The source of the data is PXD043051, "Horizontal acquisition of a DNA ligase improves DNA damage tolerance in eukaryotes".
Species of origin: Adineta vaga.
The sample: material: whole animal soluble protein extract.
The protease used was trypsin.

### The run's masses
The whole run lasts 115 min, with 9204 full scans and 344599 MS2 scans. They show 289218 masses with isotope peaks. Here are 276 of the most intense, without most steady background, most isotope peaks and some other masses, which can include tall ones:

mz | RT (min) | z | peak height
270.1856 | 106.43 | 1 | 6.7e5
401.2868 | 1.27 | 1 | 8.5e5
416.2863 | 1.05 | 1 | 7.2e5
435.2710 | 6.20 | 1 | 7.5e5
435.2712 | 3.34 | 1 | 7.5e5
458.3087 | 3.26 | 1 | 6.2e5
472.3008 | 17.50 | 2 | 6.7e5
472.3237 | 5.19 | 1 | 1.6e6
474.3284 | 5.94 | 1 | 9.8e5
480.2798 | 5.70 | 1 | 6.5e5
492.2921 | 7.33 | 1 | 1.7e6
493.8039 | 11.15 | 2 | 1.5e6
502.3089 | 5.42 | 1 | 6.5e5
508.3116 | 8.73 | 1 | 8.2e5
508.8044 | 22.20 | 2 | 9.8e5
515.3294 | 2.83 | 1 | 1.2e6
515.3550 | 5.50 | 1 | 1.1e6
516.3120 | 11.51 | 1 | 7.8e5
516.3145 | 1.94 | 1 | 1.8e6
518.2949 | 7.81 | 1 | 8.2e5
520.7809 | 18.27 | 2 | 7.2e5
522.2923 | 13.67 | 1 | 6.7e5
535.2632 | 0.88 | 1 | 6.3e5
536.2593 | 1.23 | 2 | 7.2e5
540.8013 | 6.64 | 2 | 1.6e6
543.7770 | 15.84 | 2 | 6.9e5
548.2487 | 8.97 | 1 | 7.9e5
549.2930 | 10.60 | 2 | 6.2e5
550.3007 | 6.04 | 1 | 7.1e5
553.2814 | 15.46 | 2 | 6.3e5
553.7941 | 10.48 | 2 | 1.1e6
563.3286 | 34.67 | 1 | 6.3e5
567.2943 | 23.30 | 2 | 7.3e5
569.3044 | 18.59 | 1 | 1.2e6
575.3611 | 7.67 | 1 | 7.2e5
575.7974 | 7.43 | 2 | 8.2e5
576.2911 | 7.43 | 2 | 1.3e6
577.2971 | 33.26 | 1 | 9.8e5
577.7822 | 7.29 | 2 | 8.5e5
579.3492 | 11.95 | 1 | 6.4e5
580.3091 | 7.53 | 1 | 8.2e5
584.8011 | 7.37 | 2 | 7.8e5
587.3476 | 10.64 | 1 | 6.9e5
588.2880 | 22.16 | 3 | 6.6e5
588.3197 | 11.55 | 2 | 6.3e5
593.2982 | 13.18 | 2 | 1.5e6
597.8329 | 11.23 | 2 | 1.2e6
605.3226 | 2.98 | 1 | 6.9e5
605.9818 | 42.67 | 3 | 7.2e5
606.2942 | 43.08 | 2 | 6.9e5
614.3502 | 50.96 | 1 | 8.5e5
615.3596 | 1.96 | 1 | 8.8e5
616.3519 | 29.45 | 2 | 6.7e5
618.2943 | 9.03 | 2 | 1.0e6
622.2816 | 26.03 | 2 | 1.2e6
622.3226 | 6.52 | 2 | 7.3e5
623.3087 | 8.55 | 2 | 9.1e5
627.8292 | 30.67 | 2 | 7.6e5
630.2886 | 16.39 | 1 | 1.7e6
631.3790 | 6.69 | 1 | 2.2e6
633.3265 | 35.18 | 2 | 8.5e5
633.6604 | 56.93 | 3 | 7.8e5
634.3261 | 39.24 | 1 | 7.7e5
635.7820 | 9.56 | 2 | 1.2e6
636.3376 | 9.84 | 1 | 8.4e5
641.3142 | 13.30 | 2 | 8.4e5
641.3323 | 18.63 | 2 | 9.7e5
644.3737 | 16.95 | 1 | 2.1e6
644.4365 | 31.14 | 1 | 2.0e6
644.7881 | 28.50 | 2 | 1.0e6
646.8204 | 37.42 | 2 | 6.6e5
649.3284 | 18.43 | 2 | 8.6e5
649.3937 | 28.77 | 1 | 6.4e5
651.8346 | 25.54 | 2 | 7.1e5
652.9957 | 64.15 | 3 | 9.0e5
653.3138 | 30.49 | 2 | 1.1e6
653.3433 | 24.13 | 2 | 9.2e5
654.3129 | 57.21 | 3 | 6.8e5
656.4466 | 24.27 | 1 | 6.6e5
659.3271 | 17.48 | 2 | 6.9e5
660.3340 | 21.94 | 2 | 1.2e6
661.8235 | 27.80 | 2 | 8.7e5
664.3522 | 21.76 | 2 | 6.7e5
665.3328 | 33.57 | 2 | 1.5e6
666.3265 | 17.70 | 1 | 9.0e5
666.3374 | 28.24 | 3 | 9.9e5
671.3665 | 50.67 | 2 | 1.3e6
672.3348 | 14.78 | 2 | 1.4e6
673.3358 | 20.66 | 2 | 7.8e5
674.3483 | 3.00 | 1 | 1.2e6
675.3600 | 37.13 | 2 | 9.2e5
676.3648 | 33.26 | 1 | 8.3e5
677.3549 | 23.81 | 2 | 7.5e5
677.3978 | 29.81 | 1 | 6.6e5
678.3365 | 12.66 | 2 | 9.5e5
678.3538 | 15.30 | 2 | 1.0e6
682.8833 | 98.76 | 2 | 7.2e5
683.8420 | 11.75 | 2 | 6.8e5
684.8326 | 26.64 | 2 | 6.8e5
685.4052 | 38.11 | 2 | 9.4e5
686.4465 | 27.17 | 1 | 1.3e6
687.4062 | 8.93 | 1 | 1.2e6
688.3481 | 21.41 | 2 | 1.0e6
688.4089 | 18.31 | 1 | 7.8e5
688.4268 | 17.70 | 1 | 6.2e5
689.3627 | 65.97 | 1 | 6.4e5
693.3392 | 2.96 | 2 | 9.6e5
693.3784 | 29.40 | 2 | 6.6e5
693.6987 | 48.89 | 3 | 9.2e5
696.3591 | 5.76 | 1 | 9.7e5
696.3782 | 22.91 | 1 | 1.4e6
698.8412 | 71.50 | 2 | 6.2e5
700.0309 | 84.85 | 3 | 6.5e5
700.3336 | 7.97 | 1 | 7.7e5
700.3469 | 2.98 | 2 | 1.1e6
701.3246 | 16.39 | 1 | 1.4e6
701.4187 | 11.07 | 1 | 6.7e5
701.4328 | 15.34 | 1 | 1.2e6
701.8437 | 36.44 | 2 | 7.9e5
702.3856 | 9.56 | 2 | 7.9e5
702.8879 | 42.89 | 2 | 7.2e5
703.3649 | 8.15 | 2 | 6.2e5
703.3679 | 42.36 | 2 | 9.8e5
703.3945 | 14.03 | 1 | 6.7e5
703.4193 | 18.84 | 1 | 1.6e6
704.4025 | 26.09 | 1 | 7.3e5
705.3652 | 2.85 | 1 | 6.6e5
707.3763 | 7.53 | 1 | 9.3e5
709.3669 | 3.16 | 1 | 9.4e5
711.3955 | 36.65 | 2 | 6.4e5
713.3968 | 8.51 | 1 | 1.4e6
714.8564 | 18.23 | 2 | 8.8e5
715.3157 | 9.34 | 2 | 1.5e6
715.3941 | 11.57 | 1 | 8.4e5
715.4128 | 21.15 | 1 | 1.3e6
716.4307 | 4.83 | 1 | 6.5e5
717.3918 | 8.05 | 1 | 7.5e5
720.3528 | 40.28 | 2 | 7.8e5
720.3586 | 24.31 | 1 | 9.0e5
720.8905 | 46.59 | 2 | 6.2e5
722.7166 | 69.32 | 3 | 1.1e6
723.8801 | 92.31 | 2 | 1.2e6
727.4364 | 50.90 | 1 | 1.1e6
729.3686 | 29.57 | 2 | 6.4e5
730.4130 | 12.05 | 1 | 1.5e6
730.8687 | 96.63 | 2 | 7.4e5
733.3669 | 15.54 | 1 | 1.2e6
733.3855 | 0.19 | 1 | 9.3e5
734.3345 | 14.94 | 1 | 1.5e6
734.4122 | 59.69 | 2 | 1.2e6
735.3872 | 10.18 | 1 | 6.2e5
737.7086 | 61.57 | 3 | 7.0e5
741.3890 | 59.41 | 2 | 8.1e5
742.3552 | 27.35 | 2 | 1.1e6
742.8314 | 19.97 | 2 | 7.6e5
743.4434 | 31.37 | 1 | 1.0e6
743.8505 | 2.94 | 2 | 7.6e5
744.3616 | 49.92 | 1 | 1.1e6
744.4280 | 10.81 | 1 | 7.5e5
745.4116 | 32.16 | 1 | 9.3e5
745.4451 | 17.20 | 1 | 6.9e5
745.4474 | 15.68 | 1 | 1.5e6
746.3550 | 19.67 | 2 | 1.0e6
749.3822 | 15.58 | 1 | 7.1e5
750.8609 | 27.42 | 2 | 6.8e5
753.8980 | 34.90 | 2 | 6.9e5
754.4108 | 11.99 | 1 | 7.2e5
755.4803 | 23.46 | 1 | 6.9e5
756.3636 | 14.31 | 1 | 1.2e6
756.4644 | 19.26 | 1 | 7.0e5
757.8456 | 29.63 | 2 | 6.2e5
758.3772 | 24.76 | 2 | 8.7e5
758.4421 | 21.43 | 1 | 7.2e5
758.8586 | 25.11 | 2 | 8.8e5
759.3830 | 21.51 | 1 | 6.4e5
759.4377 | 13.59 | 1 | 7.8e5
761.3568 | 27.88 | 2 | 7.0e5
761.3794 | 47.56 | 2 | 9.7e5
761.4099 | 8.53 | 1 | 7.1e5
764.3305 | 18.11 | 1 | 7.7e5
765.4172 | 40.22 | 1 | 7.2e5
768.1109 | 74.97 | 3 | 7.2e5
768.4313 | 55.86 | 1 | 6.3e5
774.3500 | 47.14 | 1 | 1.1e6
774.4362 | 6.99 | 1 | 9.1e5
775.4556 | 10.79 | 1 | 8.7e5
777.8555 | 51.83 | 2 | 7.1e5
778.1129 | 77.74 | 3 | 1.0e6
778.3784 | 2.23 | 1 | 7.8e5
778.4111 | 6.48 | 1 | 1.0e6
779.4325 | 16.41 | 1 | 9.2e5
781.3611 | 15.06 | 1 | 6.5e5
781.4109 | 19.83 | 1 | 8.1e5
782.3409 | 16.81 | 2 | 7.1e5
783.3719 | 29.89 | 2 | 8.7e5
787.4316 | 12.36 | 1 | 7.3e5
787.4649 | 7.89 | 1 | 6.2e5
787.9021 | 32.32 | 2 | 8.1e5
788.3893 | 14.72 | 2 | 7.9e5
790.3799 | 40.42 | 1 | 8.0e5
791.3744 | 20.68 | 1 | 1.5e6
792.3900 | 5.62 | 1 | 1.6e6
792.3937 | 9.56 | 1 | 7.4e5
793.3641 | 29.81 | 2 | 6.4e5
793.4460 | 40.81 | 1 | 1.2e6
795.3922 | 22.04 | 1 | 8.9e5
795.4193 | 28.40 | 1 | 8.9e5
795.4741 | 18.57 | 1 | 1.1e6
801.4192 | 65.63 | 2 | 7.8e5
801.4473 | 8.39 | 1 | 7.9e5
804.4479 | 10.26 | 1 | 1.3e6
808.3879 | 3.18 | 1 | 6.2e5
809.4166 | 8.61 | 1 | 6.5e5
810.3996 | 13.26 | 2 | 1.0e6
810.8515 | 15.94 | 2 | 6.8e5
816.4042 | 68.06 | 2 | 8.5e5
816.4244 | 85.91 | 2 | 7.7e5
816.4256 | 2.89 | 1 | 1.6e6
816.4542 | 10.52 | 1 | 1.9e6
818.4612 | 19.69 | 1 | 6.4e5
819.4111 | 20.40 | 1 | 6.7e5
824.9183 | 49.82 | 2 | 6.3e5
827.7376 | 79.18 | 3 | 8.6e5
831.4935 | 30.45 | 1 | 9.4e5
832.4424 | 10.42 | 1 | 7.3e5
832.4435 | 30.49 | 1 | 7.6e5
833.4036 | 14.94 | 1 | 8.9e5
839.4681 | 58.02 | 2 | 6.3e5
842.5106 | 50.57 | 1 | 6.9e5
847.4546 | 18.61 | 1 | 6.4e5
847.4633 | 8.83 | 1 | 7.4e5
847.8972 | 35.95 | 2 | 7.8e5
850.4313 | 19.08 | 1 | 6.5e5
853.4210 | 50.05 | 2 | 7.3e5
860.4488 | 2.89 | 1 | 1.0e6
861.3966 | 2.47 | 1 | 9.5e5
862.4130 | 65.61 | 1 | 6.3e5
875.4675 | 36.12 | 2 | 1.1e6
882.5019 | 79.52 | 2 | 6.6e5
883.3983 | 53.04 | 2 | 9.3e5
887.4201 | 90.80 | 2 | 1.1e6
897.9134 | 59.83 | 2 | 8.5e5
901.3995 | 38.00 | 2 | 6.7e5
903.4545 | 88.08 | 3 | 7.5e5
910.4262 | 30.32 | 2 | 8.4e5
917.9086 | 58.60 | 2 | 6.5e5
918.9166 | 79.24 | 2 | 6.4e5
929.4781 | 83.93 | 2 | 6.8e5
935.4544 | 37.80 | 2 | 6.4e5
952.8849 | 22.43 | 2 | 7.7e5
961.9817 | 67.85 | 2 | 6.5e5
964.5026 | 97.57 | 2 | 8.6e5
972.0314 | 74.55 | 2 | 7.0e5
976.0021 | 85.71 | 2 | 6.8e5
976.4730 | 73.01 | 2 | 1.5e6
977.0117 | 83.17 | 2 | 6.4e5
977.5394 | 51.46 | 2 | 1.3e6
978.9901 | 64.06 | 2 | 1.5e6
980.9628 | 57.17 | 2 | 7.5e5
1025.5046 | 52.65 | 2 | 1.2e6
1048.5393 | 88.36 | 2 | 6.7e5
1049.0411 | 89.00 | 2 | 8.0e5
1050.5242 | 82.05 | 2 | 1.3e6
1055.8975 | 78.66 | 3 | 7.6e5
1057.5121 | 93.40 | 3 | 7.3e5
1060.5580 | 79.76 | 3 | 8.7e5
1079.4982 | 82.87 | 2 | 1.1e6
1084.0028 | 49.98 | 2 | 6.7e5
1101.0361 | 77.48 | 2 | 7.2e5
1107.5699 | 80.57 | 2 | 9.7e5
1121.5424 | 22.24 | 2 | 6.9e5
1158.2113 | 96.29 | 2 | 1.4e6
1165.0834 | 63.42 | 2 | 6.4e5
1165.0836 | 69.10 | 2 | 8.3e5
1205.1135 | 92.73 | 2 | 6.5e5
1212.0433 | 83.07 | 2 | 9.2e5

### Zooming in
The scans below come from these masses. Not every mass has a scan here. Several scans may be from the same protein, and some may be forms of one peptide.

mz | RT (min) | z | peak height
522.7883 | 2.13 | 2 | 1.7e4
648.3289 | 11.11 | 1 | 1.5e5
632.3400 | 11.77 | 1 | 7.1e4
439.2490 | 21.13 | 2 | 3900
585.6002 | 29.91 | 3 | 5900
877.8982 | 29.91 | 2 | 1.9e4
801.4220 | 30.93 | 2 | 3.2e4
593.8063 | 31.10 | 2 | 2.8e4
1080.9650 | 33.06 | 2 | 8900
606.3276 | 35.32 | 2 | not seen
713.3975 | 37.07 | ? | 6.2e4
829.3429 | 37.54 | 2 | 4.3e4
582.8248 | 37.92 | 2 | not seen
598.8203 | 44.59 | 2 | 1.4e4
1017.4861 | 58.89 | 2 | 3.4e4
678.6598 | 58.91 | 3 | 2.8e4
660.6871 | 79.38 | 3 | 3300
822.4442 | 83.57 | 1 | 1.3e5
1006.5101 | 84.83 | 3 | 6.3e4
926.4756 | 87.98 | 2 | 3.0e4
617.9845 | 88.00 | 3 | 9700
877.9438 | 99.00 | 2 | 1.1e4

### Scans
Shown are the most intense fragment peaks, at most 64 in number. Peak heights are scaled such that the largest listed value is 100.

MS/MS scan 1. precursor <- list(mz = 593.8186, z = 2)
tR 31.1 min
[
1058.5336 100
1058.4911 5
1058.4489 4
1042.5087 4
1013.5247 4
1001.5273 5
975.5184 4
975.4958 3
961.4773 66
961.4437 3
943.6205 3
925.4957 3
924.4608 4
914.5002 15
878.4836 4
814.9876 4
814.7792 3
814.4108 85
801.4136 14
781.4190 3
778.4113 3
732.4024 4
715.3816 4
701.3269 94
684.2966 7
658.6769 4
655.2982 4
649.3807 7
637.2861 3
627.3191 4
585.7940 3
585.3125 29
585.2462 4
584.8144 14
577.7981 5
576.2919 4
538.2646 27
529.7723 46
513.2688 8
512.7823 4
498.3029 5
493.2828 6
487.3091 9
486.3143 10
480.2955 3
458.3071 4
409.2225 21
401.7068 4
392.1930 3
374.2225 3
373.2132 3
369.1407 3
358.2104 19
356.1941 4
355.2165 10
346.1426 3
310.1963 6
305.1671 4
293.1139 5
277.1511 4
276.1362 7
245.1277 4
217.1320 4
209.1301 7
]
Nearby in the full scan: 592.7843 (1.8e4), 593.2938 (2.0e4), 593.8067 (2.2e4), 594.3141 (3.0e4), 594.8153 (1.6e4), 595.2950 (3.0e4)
Putative peptide: KPFIYEYAR (confident)
Ions assigned:
mz,ion
209.1301,b2-NH3
245.1277,internal-PF
293.1139,internal-YE
355.2165,b3-H2O
356.1941,b3-NH3
392.1930,y3-NH3
409.2225,y3
486.3143,b4
529.7723,y8++
538.2646,y4
584.8144,precursor-H2O++
585.3125,precursor-NH3++
649.3807,b5
684.2966,y5-NH3
701.3269,y5
778.4113,b6
814.4108,y6
924.4608,b7-NH3
961.4773,y7
1058.5336,y8

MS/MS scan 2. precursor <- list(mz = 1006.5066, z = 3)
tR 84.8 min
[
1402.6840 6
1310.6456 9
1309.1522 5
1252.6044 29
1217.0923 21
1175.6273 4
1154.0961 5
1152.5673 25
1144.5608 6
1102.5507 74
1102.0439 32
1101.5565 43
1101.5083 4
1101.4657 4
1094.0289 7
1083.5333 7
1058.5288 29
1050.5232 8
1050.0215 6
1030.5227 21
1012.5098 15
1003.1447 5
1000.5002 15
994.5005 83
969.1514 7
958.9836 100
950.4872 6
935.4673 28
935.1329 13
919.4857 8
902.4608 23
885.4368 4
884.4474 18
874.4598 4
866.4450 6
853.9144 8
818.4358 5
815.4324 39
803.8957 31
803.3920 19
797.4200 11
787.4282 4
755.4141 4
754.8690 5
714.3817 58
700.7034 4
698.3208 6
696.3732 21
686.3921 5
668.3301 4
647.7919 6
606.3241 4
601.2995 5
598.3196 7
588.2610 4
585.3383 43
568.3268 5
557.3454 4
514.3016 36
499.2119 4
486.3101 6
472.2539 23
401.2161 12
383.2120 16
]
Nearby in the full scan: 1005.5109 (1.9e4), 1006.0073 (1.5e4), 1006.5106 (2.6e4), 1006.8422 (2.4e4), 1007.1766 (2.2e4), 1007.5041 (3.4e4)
Putative peptide: no reliable match

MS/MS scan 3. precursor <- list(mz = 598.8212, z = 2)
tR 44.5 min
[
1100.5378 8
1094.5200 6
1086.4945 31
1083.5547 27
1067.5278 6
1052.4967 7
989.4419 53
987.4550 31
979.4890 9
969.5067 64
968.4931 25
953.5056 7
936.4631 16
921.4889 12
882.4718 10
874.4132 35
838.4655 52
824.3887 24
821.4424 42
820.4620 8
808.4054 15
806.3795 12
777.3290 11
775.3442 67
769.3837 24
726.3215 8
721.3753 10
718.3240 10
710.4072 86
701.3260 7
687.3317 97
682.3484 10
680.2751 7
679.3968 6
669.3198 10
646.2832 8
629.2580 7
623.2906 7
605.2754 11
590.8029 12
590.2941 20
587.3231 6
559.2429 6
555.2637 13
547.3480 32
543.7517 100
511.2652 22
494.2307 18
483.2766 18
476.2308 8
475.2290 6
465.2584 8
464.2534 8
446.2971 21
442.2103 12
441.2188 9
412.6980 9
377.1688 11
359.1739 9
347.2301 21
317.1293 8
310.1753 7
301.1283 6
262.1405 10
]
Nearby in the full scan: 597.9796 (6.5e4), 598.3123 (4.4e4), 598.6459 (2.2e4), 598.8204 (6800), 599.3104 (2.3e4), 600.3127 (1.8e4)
Putative peptide: LNMQYTVLSK (confident)
Ions assigned:
mz,ion
347.2301,y3
359.1739,b3
446.2971,y4
547.3480,y5
710.4072,y6
820.4620,y7-H2O
821.4424,y7-NH3
838.4655,y7
969.5067,y8
1083.5547,y9

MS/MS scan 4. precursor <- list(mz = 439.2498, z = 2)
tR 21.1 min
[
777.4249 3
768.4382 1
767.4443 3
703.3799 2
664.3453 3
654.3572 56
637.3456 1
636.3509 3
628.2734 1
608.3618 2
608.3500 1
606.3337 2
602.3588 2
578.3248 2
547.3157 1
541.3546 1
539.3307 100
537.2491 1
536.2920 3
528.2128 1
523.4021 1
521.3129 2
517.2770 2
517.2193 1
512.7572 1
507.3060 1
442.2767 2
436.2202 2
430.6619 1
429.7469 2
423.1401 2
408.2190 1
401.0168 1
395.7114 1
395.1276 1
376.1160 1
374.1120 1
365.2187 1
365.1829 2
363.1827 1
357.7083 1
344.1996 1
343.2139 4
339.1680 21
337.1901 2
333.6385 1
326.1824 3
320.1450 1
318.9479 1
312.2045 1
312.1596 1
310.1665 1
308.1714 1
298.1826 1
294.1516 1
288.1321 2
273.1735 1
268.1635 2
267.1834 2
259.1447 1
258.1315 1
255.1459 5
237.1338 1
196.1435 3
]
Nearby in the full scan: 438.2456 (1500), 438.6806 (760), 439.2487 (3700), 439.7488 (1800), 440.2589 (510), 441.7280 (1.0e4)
Putative peptide: not identified

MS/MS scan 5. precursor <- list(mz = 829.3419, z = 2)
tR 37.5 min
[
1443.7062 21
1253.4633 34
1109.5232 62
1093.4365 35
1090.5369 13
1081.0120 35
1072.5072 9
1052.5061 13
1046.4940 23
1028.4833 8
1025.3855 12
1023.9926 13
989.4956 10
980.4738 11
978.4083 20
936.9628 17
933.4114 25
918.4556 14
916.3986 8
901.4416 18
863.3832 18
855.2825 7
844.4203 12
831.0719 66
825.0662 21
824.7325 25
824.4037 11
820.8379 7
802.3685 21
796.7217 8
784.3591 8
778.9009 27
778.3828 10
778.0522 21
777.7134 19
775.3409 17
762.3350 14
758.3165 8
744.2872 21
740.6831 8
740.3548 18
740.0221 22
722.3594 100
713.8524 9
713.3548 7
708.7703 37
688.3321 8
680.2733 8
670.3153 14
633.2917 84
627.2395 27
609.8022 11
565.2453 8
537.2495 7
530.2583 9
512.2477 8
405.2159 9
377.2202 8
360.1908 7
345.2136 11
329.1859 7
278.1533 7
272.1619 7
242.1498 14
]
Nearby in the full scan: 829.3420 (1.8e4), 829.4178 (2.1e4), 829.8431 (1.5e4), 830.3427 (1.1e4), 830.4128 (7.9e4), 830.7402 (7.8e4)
Putative peptide: GIAYC(+57.02)DDTEPEEMK (confident)
Ions assigned:
mz,ion
242.1498,b3
278.1533,y2
377.2202,a4
405.2159,b4
537.2495,a5
565.2453,b5
627.2395,y10++
633.2917,y5
680.2733,b6
708.7703,y11++
744.2872,y12++
762.3350,y6
863.3832,y7
978.4083,y8
1025.3855,b9
1093.4365,y9
1253.4633,y10

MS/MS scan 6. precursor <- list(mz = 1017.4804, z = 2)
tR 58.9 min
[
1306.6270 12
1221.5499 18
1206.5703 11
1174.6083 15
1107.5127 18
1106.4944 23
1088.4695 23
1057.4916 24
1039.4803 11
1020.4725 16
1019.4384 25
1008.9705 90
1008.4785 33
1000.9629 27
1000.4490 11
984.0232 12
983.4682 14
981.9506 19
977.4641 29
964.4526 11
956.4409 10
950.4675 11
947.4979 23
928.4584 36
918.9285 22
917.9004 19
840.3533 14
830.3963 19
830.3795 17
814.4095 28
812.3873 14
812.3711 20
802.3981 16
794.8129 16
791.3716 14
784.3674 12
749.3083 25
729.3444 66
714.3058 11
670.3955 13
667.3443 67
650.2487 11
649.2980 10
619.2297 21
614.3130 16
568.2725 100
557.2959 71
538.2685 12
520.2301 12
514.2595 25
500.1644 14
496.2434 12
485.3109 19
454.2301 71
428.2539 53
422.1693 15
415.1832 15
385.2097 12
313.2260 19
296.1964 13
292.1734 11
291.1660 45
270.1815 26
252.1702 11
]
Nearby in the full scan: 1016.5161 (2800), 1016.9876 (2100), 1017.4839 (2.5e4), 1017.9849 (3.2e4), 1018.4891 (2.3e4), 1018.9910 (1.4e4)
Putative peptide: AKLDEGDTFENFVNYGSK (confident)
Ions assigned:
mz,ion
291.1660,y3
296.1964,b3-NH3
313.2260,b3
415.1832,internal-LDEG
422.1693,internal-NYGS
428.2539,b4
454.2301,y4
557.2959,b5
568.2725,y5
614.3130,b6
667.3443,y6
729.3444,b7
802.3981,a8
812.3711,b8-H2O
814.4095,y7
830.3963,b8
917.9004,y16++
928.4584,y8
977.4641,b9
981.9506,y17++
1008.4785,precursor-H2O++
1008.9705,precursor-NH3++
1039.4803,y9-H2O
1057.4916,y9
1088.4695,b10-H2O
1106.4944,b10

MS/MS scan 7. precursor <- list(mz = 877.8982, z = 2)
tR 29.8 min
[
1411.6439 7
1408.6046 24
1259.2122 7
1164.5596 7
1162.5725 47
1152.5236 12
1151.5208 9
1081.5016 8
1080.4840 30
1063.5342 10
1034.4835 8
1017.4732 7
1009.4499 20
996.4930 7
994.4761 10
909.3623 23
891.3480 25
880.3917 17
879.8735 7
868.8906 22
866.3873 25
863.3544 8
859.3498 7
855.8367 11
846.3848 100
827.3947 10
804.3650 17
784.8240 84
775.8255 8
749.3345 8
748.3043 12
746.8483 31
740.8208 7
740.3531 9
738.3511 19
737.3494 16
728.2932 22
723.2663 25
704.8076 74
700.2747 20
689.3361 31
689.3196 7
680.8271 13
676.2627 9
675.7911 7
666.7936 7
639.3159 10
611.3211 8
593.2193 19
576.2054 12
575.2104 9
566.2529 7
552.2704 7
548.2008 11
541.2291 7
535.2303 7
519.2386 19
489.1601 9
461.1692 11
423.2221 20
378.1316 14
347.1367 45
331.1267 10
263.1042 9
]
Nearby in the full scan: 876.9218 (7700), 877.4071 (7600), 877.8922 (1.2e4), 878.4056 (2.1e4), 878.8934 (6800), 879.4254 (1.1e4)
Putative peptide: FDDTNPAKENAEFEK (confident)
Ions assigned:
mz,ion
263.1042,b2
331.1267,internal-DTN
378.1316,b3
423.2221,y3
461.1692,b4-H2O
535.2303,y4-NH3
552.2704,y4
575.2104,b5-H2O
593.2193,b5
666.7936,b12++
680.8271,y12-NH3++
689.3361,y12++
737.3494,y6
746.8483,y13++
804.3650,y14++
866.3873,y7
868.8906,precursor-H2O++
994.4761,y8
1162.5725,y10

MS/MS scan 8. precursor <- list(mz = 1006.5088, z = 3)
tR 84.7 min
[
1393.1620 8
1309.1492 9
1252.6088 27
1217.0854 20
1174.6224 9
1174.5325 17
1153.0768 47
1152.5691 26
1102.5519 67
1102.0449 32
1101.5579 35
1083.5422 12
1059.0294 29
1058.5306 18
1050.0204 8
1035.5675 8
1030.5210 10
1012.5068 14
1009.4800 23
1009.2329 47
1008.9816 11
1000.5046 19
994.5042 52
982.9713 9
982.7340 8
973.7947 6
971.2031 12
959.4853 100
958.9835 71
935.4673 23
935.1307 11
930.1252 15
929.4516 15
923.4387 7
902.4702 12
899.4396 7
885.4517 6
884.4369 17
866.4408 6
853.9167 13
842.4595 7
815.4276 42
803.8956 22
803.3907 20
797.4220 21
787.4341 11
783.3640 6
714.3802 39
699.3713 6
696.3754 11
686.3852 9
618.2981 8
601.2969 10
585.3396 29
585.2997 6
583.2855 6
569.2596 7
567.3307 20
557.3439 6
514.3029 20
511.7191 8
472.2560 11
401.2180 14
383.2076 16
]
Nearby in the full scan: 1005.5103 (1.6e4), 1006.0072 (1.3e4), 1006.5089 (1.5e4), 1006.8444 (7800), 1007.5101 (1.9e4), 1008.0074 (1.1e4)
Putative peptide: LTWLAETSQAPLTPVTC(+71.04)IHYDNIMTK (unlikely)
Ions assigned:
mz,ion
383.2076,b3-H2O
401.2180,b3
472.2560,internal-TWLA
514.3029,b4
557.3439,a5
567.3307,b5-H2O
585.3396,b5
686.3852,a6
696.3754,b6-H2O
714.3802,b6
787.4341,a7
797.4220,b7-H2O
803.3907,y13++
803.8956,y13++ isotope
815.4276,b7
853.9167,y14++
902.4702,b8
935.1307,y24+++
935.4673,y24+++ isotope
958.9835,y16++
959.4853,y16++ isotope
994.5042,y17++
1000.5046,precursor-H2O+++
1012.5068,b9-H2O
1030.5210,b9
1050.0204,y18-NH3++
1058.5306,y18++
1059.0294,b19-NH3++
1083.5422,b10-H2O
1101.5579,b10
1102.0449,y19++
1102.5519,y19++ isotope
1152.5691,y20++
1153.0768,y20++ isotope
1217.0854,y21++
1252.6088,y22++
1309.1492,y23++

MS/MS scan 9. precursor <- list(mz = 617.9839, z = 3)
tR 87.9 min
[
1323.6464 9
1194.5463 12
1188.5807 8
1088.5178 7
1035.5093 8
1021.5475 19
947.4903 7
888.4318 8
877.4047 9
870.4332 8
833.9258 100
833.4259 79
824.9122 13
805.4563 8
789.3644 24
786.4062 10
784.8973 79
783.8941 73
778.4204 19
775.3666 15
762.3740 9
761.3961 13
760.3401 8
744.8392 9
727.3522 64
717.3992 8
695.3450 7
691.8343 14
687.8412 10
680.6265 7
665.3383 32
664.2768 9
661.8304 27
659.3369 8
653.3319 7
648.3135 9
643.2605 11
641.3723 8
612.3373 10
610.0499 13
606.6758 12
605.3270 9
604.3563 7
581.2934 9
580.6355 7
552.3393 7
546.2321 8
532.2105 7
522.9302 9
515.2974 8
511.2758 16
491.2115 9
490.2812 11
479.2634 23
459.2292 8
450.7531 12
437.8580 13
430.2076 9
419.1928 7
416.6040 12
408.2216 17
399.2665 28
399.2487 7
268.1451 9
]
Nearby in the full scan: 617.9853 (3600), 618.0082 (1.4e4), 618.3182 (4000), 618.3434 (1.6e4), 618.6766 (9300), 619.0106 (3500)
Putative peptide: SVVLMDWDKIWAFNK (confident)
Ions assigned:
mz,ion
399.2665,b4
408.2216,y3
430.2076,internal-WDK
459.2292,internal-VLMD
479.2634,y4
511.2758,y8++
522.9302,y12+++
648.3135,y5-NH3
661.8304,y10++
665.3383,y5
727.3522,y11++
761.3961,y6-NH3
775.3666,y12-NH3++
778.4204,y6
783.8941,y12++
824.9122,y13-NH3++
833.4259,y13++
833.9258,y13++ isotope
1021.5475,y8

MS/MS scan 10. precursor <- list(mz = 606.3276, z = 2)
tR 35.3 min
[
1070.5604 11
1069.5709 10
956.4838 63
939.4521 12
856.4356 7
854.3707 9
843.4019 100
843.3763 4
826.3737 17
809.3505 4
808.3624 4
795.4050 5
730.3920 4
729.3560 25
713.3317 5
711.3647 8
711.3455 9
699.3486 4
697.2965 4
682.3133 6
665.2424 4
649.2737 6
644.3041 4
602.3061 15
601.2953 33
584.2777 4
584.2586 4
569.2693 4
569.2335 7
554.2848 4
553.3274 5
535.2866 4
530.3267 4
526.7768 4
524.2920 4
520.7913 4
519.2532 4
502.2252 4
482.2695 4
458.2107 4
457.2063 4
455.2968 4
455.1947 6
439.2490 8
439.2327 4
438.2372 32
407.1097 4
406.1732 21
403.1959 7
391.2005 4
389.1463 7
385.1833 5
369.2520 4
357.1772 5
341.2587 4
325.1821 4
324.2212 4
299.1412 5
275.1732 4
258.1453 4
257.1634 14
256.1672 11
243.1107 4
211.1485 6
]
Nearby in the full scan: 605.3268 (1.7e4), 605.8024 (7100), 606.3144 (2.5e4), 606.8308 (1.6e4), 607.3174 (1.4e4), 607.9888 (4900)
Putative peptide: AALLNQYYQK (confident)
Ions assigned:
mz,ion
243.1107,internal-NQ
256.1672,b3
257.1634,y2-H2O
258.1453,y2-NH3
275.1732,y2
341.2587,a4
369.2520,b4
406.1732,internal-NQY
438.2372,y3
455.1947,internal-QYY
526.7768,y8-NH3++
535.2866,y8++
569.2335,internal-NQYY
584.2777,y4-NH3
601.2953,y4
729.3560,y5
826.3737,y6-NH3
843.4019,y6
939.4521,y7-NH3
956.4838,y7
1069.5709,y8

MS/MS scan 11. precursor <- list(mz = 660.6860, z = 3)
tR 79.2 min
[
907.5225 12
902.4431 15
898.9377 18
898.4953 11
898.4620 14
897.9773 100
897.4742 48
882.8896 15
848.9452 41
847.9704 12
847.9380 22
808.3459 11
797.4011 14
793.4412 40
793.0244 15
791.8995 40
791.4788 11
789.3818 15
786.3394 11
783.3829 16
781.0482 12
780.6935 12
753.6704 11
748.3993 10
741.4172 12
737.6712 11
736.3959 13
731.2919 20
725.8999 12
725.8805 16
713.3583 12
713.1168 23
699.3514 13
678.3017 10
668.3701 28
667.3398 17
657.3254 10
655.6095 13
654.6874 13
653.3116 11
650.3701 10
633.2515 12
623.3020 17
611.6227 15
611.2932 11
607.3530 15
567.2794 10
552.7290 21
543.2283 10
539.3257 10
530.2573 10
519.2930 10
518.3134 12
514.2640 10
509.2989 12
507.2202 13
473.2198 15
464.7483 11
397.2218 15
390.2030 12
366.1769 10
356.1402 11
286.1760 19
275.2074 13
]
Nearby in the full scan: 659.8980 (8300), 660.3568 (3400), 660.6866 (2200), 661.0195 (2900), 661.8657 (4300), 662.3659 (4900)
Compared with scan 9, this peptide measures about 128.11 Da heavier. Moved by the same mass, divided by the ion's charge: scan 9's y5 to 793.4412 (y6 here), y10++ to 725.8805 (y11++ here), y12++ to 847.9380 (y13++ here), y13++ to 897.4742 (y14++ here).
Putative peptide: SVVLMDWDKIWAFNKK (probable)
Ions assigned:
mz,ion
275.2074,y2
286.1760,b3
397.2218,y6++
509.2989,y8-NH3++
519.2930,y4-NH3
607.3530,y5
654.6874,precursor-H2O+++
668.3701,y10++
725.8805,y11++
793.4412,y6
847.9380,y13++
897.4742,y14++
897.9773,y14++ isotope

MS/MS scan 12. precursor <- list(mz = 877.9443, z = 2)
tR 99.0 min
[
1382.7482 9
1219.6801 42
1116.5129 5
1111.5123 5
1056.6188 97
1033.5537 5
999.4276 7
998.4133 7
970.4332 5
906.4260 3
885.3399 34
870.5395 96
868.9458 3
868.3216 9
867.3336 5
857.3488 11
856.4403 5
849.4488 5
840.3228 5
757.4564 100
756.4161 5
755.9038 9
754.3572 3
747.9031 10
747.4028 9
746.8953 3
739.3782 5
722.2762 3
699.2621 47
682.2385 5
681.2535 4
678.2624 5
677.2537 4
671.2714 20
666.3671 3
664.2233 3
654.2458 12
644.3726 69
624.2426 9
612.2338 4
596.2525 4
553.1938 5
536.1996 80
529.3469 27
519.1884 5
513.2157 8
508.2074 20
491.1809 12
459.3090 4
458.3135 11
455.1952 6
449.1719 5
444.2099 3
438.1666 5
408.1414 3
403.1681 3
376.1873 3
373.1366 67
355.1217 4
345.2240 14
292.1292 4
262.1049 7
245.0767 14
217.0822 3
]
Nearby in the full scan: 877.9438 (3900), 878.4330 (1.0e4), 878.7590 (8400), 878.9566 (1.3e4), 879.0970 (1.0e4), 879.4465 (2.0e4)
Putative peptide: DEQYYWILDALGLR (confident)
Ions assigned:
mz,ion
217.0822,a2
245.0767,b2
292.1292,internal-QY
345.2240,y3
355.1217,b3-H2O
373.1366,b3
455.1952,internal-QYY
458.3135,y4
508.2074,a4
513.2157,internal-YYW
529.3469,y5
536.1996,b4
644.3726,y6
671.2714,a5
681.2535,b5-H2O
682.2385,b5-NH3
699.2621,b5
746.8953,y12-H2O++
755.9038,y12++
757.4564,y7
857.3488,a6
867.3336,b6-H2O
868.3216,b6-NH3
870.5395,y8
885.3399,b6
1056.6188,y9
1111.5123,b8
1219.6801,y10
1382.7482,y11

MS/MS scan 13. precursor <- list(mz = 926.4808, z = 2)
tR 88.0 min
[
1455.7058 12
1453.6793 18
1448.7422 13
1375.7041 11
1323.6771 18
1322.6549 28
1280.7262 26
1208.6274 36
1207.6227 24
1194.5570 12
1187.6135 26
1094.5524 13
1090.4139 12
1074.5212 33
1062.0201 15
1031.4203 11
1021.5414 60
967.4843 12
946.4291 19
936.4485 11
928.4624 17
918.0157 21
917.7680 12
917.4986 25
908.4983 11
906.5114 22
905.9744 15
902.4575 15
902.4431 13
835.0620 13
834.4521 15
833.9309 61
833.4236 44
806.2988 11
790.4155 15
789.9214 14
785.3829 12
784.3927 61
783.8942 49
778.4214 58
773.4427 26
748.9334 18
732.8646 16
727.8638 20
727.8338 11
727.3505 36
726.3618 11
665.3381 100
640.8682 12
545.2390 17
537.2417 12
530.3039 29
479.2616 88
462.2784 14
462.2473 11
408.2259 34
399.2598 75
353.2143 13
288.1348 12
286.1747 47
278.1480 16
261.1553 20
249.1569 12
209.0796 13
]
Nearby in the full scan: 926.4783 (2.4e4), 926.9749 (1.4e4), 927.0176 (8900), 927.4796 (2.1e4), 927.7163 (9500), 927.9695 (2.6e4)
Same neutral mass as scan 9, at another charge and at about the same time. Shared peaks include scan 9's y3, y4, y5, y6, y8, y11++, y12++ and y13++.
Putative peptide: SVVLMDWDKIWAFNK (confident)
Ions assigned:
mz,ion
261.1553,y2
286.1747,b3
399.2598,b4
408.2259,y3
479.2616,y4
530.3039,b5
665.3381,y5
727.3505,y11++
778.4214,y6
783.8942,y12++
784.3927,y12++ isotope
833.4236,y13++
833.9309,y13++ isotope
906.5114,y7
946.4291,b8
1021.5414,y8
1074.5212,b9
1187.6135,b10
1207.6227,y9
1322.6549,y10
1453.6793,y11

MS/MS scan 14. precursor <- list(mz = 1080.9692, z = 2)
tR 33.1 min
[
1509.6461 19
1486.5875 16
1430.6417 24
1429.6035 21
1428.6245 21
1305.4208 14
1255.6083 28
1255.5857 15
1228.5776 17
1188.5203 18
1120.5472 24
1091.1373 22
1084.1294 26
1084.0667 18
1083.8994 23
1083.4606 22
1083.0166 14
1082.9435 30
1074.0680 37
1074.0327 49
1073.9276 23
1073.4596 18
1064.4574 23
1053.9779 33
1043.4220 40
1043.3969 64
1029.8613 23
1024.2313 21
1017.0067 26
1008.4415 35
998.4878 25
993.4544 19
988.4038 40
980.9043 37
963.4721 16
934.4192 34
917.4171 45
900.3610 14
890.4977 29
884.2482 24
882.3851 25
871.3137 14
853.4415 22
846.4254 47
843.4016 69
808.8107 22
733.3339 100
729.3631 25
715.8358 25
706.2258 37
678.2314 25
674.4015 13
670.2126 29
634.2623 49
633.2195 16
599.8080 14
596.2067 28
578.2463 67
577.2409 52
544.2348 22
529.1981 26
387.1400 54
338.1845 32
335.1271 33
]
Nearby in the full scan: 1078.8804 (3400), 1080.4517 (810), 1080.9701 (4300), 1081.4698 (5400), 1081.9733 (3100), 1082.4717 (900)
Putative peptide: no peptide assigned

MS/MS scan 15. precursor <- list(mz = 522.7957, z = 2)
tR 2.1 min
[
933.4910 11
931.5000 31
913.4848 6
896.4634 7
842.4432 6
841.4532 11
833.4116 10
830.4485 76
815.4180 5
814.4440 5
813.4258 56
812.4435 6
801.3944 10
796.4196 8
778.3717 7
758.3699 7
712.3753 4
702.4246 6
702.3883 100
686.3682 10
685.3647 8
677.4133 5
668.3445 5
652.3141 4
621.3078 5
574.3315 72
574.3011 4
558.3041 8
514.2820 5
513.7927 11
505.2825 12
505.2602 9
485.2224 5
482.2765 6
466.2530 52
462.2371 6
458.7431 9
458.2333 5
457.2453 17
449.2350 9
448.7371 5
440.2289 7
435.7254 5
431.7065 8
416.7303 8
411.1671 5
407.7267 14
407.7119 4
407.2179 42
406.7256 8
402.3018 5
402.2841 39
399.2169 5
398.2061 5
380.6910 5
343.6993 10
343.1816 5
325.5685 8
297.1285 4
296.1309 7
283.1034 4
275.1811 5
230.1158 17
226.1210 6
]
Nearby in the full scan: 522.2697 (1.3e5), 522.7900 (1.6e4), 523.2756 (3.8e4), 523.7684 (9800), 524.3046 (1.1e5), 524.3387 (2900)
Putative peptide: ITQQGDKVR (confident)
Ions assigned:
mz,ion
230.1158,internal-TQ
343.1816,y6-NH3++
402.2841,y3
406.7256,y7-H2O++
407.2179,y7-NH3++
457.2453,y8-H2O++
466.2530,y8++
513.7927,precursor-H2O++
514.2820,precursor-NH3++
574.3315,y5
685.3647,y6-NH3
702.3883,y6
812.4435,y7-H2O
813.4258,y7-NH3
830.4485,y7
913.4848,y8-H2O
931.5000,y8

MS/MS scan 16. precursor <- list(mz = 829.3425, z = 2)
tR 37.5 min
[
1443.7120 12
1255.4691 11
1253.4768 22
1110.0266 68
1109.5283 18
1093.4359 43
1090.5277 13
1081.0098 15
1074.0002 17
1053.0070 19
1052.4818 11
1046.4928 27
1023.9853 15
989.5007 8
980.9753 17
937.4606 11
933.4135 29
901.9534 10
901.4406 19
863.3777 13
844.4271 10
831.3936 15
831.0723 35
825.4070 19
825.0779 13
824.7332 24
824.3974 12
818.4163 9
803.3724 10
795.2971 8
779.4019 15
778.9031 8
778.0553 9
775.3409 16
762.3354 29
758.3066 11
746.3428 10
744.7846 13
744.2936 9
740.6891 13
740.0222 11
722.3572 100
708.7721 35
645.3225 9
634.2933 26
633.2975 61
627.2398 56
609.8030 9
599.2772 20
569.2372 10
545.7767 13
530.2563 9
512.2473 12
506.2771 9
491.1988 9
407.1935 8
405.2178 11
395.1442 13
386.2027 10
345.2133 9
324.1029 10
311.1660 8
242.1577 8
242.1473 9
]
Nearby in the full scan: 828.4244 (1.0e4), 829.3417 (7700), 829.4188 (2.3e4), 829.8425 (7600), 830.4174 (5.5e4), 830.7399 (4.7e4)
Same precursor as scan 5 and at about the same time. Recurring here: that scan's y5, y6, y7, y9, y10, y10++, y11++ and y12++.
Putative peptide: GIAYC(+57.02)DDTEPEEMK (confident)
Ions assigned:
mz,ion
242.1473,b3
405.2178,b4
407.1935,y3
627.2398,y10++
633.2975,y5
708.7721,y11++
744.2936,y12++
762.3354,y6
795.2971,b7
863.3777,y7
1093.4359,y9
1253.4768,y10

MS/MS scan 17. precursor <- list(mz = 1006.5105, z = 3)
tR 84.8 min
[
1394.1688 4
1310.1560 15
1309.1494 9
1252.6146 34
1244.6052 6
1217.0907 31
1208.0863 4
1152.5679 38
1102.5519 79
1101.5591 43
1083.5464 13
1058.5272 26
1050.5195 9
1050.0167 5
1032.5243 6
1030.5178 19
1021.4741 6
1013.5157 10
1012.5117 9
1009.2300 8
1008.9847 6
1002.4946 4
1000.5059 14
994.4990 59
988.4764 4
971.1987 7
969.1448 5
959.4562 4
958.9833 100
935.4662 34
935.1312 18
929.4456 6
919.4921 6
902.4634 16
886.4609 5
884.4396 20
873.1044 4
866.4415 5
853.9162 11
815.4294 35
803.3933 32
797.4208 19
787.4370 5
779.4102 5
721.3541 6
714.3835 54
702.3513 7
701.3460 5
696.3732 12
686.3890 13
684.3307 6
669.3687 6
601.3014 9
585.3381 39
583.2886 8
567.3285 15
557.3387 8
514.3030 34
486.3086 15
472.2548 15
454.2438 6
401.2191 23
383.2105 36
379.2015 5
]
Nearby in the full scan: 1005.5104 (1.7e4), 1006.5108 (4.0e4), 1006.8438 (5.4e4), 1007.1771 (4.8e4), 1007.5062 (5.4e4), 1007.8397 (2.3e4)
Putative peptide: LTWLAETSQAPLTPVTC(+71.04)IHYDNIMTK (likely)
Ions assigned:
mz,ion
379.2015,y3
383.2105,b3-H2O
401.2191,b3
472.2548,internal-TWLA
486.3086,a4
514.3030,b4
567.3285,b5-H2O
585.3381,b5
686.3890,a6
696.3732,b6-H2O
714.3835,b6
721.3541,y6
787.4370,a7
797.4208,b7-H2O
803.3933,y13++
815.4294,b7
853.9162,y14++
873.1044,y23+++
884.4396,b8-H2O
902.4634,b8
935.1312,y24+++
935.4662,y24+++ isotope
958.9833,y16++
994.4990,y17++
1000.5059,precursor-H2O+++
1012.5117,b9-H2O
1013.5157,b9-H2O isotope
1021.4741,y8
1030.5178,b9
1050.0167,y18-NH3++
1050.5195,y18-NH3++ isotope
1058.5272,y18++
1083.5464,b10-H2O
1101.5591,b10
1152.5679,y20++
1208.0863,y21-H2O++
1217.0907,y21++
1252.6146,y22++
1309.1494,y23++

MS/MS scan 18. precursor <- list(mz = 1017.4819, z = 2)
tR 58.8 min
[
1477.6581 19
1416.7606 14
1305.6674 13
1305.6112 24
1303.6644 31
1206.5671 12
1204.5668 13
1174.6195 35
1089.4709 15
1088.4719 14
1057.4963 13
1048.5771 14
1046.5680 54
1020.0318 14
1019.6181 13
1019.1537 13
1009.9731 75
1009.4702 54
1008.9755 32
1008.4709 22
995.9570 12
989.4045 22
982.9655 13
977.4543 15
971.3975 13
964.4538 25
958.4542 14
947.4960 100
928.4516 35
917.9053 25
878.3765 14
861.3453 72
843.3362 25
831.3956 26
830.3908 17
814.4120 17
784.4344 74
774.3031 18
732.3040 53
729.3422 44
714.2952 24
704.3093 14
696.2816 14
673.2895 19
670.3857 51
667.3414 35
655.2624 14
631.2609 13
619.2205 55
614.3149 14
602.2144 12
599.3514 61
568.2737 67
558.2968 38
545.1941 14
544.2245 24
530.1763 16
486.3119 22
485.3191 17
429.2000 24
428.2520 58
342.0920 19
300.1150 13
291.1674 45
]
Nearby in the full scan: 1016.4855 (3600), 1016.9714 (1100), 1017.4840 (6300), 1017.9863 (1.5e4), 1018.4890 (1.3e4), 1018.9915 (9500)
The same precursor as scan 6 and at about the same time. Shared peaks include scan 6's b9, y3, y5, y6, y7, y8, y9 and y16++.
Putative peptide: AKLDEGDTFENFVNYGSK (confident)
Ions assigned:
mz,ion
291.1674,y3
428.2520,b4
568.2737,y5
614.3149,b6
667.3414,y6
729.3422,b7
814.4120,y7
830.3908,b8
917.9053,y16++
928.4516,y8
977.4543,b9
1008.4709,precursor-H2O++
1008.9755,precursor-NH3++
1009.4702,precursor-NH3++ isotope
1009.9731,precursor-NH3++ 2nd isotope
1057.4963,y9
1089.4709,b10-NH3
1204.5668,y10
1305.6112,y11
1477.6581,y13

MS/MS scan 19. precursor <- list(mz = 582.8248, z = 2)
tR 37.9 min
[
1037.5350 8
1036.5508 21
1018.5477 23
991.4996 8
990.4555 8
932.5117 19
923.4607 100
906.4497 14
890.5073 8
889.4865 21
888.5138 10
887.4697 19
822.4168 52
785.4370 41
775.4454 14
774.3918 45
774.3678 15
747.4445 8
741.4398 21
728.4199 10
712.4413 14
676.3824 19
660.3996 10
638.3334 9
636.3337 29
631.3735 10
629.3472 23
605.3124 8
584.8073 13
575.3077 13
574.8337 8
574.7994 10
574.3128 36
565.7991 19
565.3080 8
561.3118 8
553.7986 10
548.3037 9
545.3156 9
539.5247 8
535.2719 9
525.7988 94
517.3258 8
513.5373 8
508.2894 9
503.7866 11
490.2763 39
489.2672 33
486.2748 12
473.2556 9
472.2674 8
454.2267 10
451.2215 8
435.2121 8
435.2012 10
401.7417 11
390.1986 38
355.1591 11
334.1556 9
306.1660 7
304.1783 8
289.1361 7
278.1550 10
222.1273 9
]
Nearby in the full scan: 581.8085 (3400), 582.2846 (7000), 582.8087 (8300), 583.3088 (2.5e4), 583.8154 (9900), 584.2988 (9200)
Putative peptide: KLTWFVNEK (confident)
Ions assigned:
mz,ion
390.1986,y3
435.2012,internal-TWF
489.2672,y4
574.3128,precursor-NH3++
636.3337,y5
676.3824,b5
775.4454,b6
822.4168,y6
889.4865,b7
906.4497,y7-NH3
923.4607,y7
1018.5477,b8
1036.5508,y8

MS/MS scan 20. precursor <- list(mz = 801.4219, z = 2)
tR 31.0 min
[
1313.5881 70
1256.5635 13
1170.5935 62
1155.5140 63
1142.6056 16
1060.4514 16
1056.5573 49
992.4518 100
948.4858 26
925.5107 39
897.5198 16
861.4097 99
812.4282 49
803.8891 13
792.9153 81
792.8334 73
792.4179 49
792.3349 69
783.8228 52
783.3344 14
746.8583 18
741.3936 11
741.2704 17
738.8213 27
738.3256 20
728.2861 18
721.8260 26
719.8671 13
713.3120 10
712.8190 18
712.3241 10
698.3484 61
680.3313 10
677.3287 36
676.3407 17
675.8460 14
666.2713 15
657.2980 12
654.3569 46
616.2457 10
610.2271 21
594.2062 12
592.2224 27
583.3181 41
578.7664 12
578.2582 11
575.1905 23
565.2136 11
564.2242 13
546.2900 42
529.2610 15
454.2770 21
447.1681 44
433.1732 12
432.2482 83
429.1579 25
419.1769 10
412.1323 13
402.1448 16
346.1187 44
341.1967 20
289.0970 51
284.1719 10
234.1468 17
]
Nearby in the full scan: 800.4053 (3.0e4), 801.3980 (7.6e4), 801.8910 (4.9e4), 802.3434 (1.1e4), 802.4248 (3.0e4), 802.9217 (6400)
Putative peptide: RPITADSAIMNPTSK (likely)
Ions assigned:
mz,ion
234.1468,y2
432.2482,y4
529.2610,y5-NH3
546.2900,y5
654.3569,b6
675.8460,b13-H2O++
676.3407,b13-NH3++
677.3287,y6
719.8671,b14-NH3++
741.3936,b7
792.4179,precursor-H2O++
792.9153,precursor-NH3++
812.4282,b8
897.5198,a9
925.5107,b9
948.4858,y9
1056.5573,b10
1142.6056,a11
1170.5935,b11

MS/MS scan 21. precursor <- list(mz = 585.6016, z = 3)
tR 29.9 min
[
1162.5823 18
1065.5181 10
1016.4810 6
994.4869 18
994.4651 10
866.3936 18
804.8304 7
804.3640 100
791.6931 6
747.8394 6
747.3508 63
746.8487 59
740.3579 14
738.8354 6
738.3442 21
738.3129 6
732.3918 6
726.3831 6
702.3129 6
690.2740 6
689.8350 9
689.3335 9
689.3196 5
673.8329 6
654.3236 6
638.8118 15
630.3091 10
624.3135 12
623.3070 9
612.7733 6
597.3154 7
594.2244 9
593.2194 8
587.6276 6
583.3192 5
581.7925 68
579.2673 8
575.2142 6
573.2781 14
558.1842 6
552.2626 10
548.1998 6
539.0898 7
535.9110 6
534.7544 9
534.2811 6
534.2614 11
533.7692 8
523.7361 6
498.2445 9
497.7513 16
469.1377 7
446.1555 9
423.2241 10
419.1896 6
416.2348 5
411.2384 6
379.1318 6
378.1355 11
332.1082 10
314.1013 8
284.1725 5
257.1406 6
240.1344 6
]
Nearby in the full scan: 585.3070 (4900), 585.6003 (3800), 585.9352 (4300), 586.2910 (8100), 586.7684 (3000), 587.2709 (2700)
The same neutral mass as scan 7, in a different charge state and at about the same time. Recurring here: that scan's y3, y4, y7, y8, y10, y12++, y13++ and y14++.
Putative peptide: FDDTNPAKENAEFEK (confident)
Ions assigned:
mz,ion
314.1013,internal-DDT-H2O
332.1082,internal-DDT
378.1355,b3
411.2384,internal-NPAK
423.2241,y3
446.1555,internal-DDTN
497.7513,y8++
534.2614,y4-H2O
552.2626,y4
573.2781,y10-NH3++
575.2142,b5-H2O
581.7925,y10++
593.2194,b5
623.3070,y5
630.3091,y11-NH3++
638.8118,y11++
689.3335,y12++
689.8350,y12++ isotope
690.2740,b6
738.3442,y13-NH3++
746.8487,y13++
747.3508,y13++ isotope
804.3640,y14++
804.8304,b14++
866.3936,y7
994.4869,y8
1065.5181,y9
1162.5823,y10

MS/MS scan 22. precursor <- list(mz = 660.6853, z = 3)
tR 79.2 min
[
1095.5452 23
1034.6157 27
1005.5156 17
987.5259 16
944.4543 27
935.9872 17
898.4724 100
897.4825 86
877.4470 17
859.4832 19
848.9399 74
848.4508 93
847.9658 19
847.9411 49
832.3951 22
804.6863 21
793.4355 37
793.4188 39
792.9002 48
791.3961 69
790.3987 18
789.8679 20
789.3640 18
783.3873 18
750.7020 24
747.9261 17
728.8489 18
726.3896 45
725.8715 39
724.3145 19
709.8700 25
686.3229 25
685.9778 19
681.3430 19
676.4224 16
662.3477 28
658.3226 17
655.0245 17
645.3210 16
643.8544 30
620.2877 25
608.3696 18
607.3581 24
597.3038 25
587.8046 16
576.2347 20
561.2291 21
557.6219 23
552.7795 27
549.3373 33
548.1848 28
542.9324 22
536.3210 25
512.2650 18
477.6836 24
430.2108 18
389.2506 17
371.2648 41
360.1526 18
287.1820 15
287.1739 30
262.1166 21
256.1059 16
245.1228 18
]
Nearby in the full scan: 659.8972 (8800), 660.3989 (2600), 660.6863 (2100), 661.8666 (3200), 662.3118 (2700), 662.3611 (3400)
The same precursor as scan 11 and at about the same time. The peaks in common include scan 11's y5, y6, y11++, y13++ and y14++.
Putative peptide: SVVLMDWDKIWAFNKK (confident)
Ions assigned:
mz,ion
389.2506,y3
430.2108,internal-WDK
536.3210,y4
548.1848,internal-MDWD
607.3581,y5
645.3210,b6
725.8715,y11++
791.3961,y12++
793.4355,y6
847.9411,y13++
897.4825,y14++
1034.6157,y8

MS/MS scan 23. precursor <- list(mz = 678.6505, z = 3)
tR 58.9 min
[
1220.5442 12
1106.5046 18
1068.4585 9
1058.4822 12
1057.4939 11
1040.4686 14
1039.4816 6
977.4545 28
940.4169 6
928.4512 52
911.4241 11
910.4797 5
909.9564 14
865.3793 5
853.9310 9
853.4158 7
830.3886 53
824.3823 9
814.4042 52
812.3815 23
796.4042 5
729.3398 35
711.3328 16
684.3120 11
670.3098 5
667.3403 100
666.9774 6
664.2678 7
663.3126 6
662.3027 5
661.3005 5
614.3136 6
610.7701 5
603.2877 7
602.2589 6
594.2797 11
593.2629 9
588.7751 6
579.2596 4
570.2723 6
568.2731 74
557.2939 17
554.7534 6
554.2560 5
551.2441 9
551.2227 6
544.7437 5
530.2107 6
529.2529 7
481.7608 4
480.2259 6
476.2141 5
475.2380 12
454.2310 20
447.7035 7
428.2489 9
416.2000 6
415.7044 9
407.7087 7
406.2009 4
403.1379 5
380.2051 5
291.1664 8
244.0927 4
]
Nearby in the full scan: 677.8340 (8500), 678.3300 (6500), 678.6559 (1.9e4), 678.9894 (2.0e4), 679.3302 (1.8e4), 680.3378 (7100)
The same neutral mass as scan 6, at another charge and at about the same time. Recurring here: that scan's b10, y3, y4, y5, y6, y7, y8 and y9.
Putative peptide: AKLDEGDTFENFVNYGSK (confident)
Ions assigned:
mz,ion
244.0927,internal-EN
291.1664,y3
407.7087,y7++
415.7044,b8++
428.2489,b4
454.2310,y4
480.2259,b9-H2O++
529.2529,y9++
544.7437,b10-H2O++
551.2441,y5-NH3
557.2939,b5
568.2731,y5
594.2797,y10-NH3++
602.2589,b11-NH3++
610.7701,b11++
614.3136,b6
667.3403,y6
684.3120,b12++
711.3328,b7-H2O
729.3398,b7
796.4042,y7-H2O
812.3815,b8-H2O
814.4042,y7
830.3886,b8
911.4241,y8-NH3
928.4512,y8
977.4545,b9
1039.4816,y9-H2O
1040.4686,y9-NH3
1057.4939,y9
1106.5046,b10
1220.5442,b11

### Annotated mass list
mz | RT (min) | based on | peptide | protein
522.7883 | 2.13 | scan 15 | ITQQGDKVR | a variant or close relative of Bifunctional glutamate/proline--tRNA ligase (A0A813RCV0)
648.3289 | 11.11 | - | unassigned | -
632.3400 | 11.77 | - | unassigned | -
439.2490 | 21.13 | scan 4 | unassigned | -
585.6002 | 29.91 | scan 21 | FDDTNPAKENAEFEK | Bifunctional glutamate/proline--tRNA ligase (A0A813RCV0)
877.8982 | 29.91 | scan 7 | FDDTNPAKENAEFEK | Bifunctional glutamate/proline--tRNA ligase (A0A813RCV0)
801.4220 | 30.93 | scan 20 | RPITADSAIMNPTSK (uncertain) | -
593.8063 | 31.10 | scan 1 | KPFIYEYAR | Bifunctional glutamate/proline--tRNA ligase (A0A813RCV0)
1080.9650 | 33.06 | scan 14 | unassigned | -
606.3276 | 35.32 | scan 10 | AALLNQYYQK | Bifunctional glutamate/proline--tRNA ligase (A0A813RCV0)
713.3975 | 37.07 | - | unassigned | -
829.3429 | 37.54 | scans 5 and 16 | GIAYC(+57.02)DDTEPEEMK | Bifunctional glutamate/proline--tRNA ligase (A0A813RCV0)
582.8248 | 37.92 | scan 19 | KLTWFVNEK | Bifunctional glutamate/proline--tRNA ligase (A0A813RCV0)
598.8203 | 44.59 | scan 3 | LNMQYTVLSK | Bifunctional glutamate/proline--tRNA ligase (A0A813RCV0)
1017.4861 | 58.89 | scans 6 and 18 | AKLDEGDTFENFVNYGSK | Bifunctional glutamate/proline--tRNA ligase (A0A813RCV0)
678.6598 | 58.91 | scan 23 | AKLDEGDTFENFVNYGSK | Bifunctional glutamate/proline--tRNA ligase (A0A813RCV0)
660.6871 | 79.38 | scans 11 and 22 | SVVLMDWDKIWAFNKK | Bifunctional glutamate/proline--tRNA ligase (A0A813RCV0)
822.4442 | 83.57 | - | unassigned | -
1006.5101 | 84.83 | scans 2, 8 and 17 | LTWLAETSQAPLTPVTC(+71.04)IHYDNIMTK (uncertain) | Bifunctional glutamate/proline--tRNA ligase (A0A813RCV0), if the peptide is right
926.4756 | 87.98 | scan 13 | SVVLMDWDKIWAFNK | Bifunctional glutamate/proline--tRNA ligase (A0A813RCV0)
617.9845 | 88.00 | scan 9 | SVVLMDWDKIWAFNK | Bifunctional glutamate/proline--tRNA ligase (A0A813RCV0)
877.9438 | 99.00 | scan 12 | DEQYYWILDALGLR | Bifunctional glutamate/proline--tRNA ligase (A0A813RCV0)

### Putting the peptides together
- Scans 1, 3, 5, 6, 7, 9, 10, 11, 12, 13, 15, 16, 18, 19, 21, 22 and 23: 11 peptides of Bifunctional glutamate/proline--tRNA ligase (EDS130_LOCUS3744, A0A813RCV0, Adineta ricciae) or of its close relatives. Scans 8 and 17 may belong here too.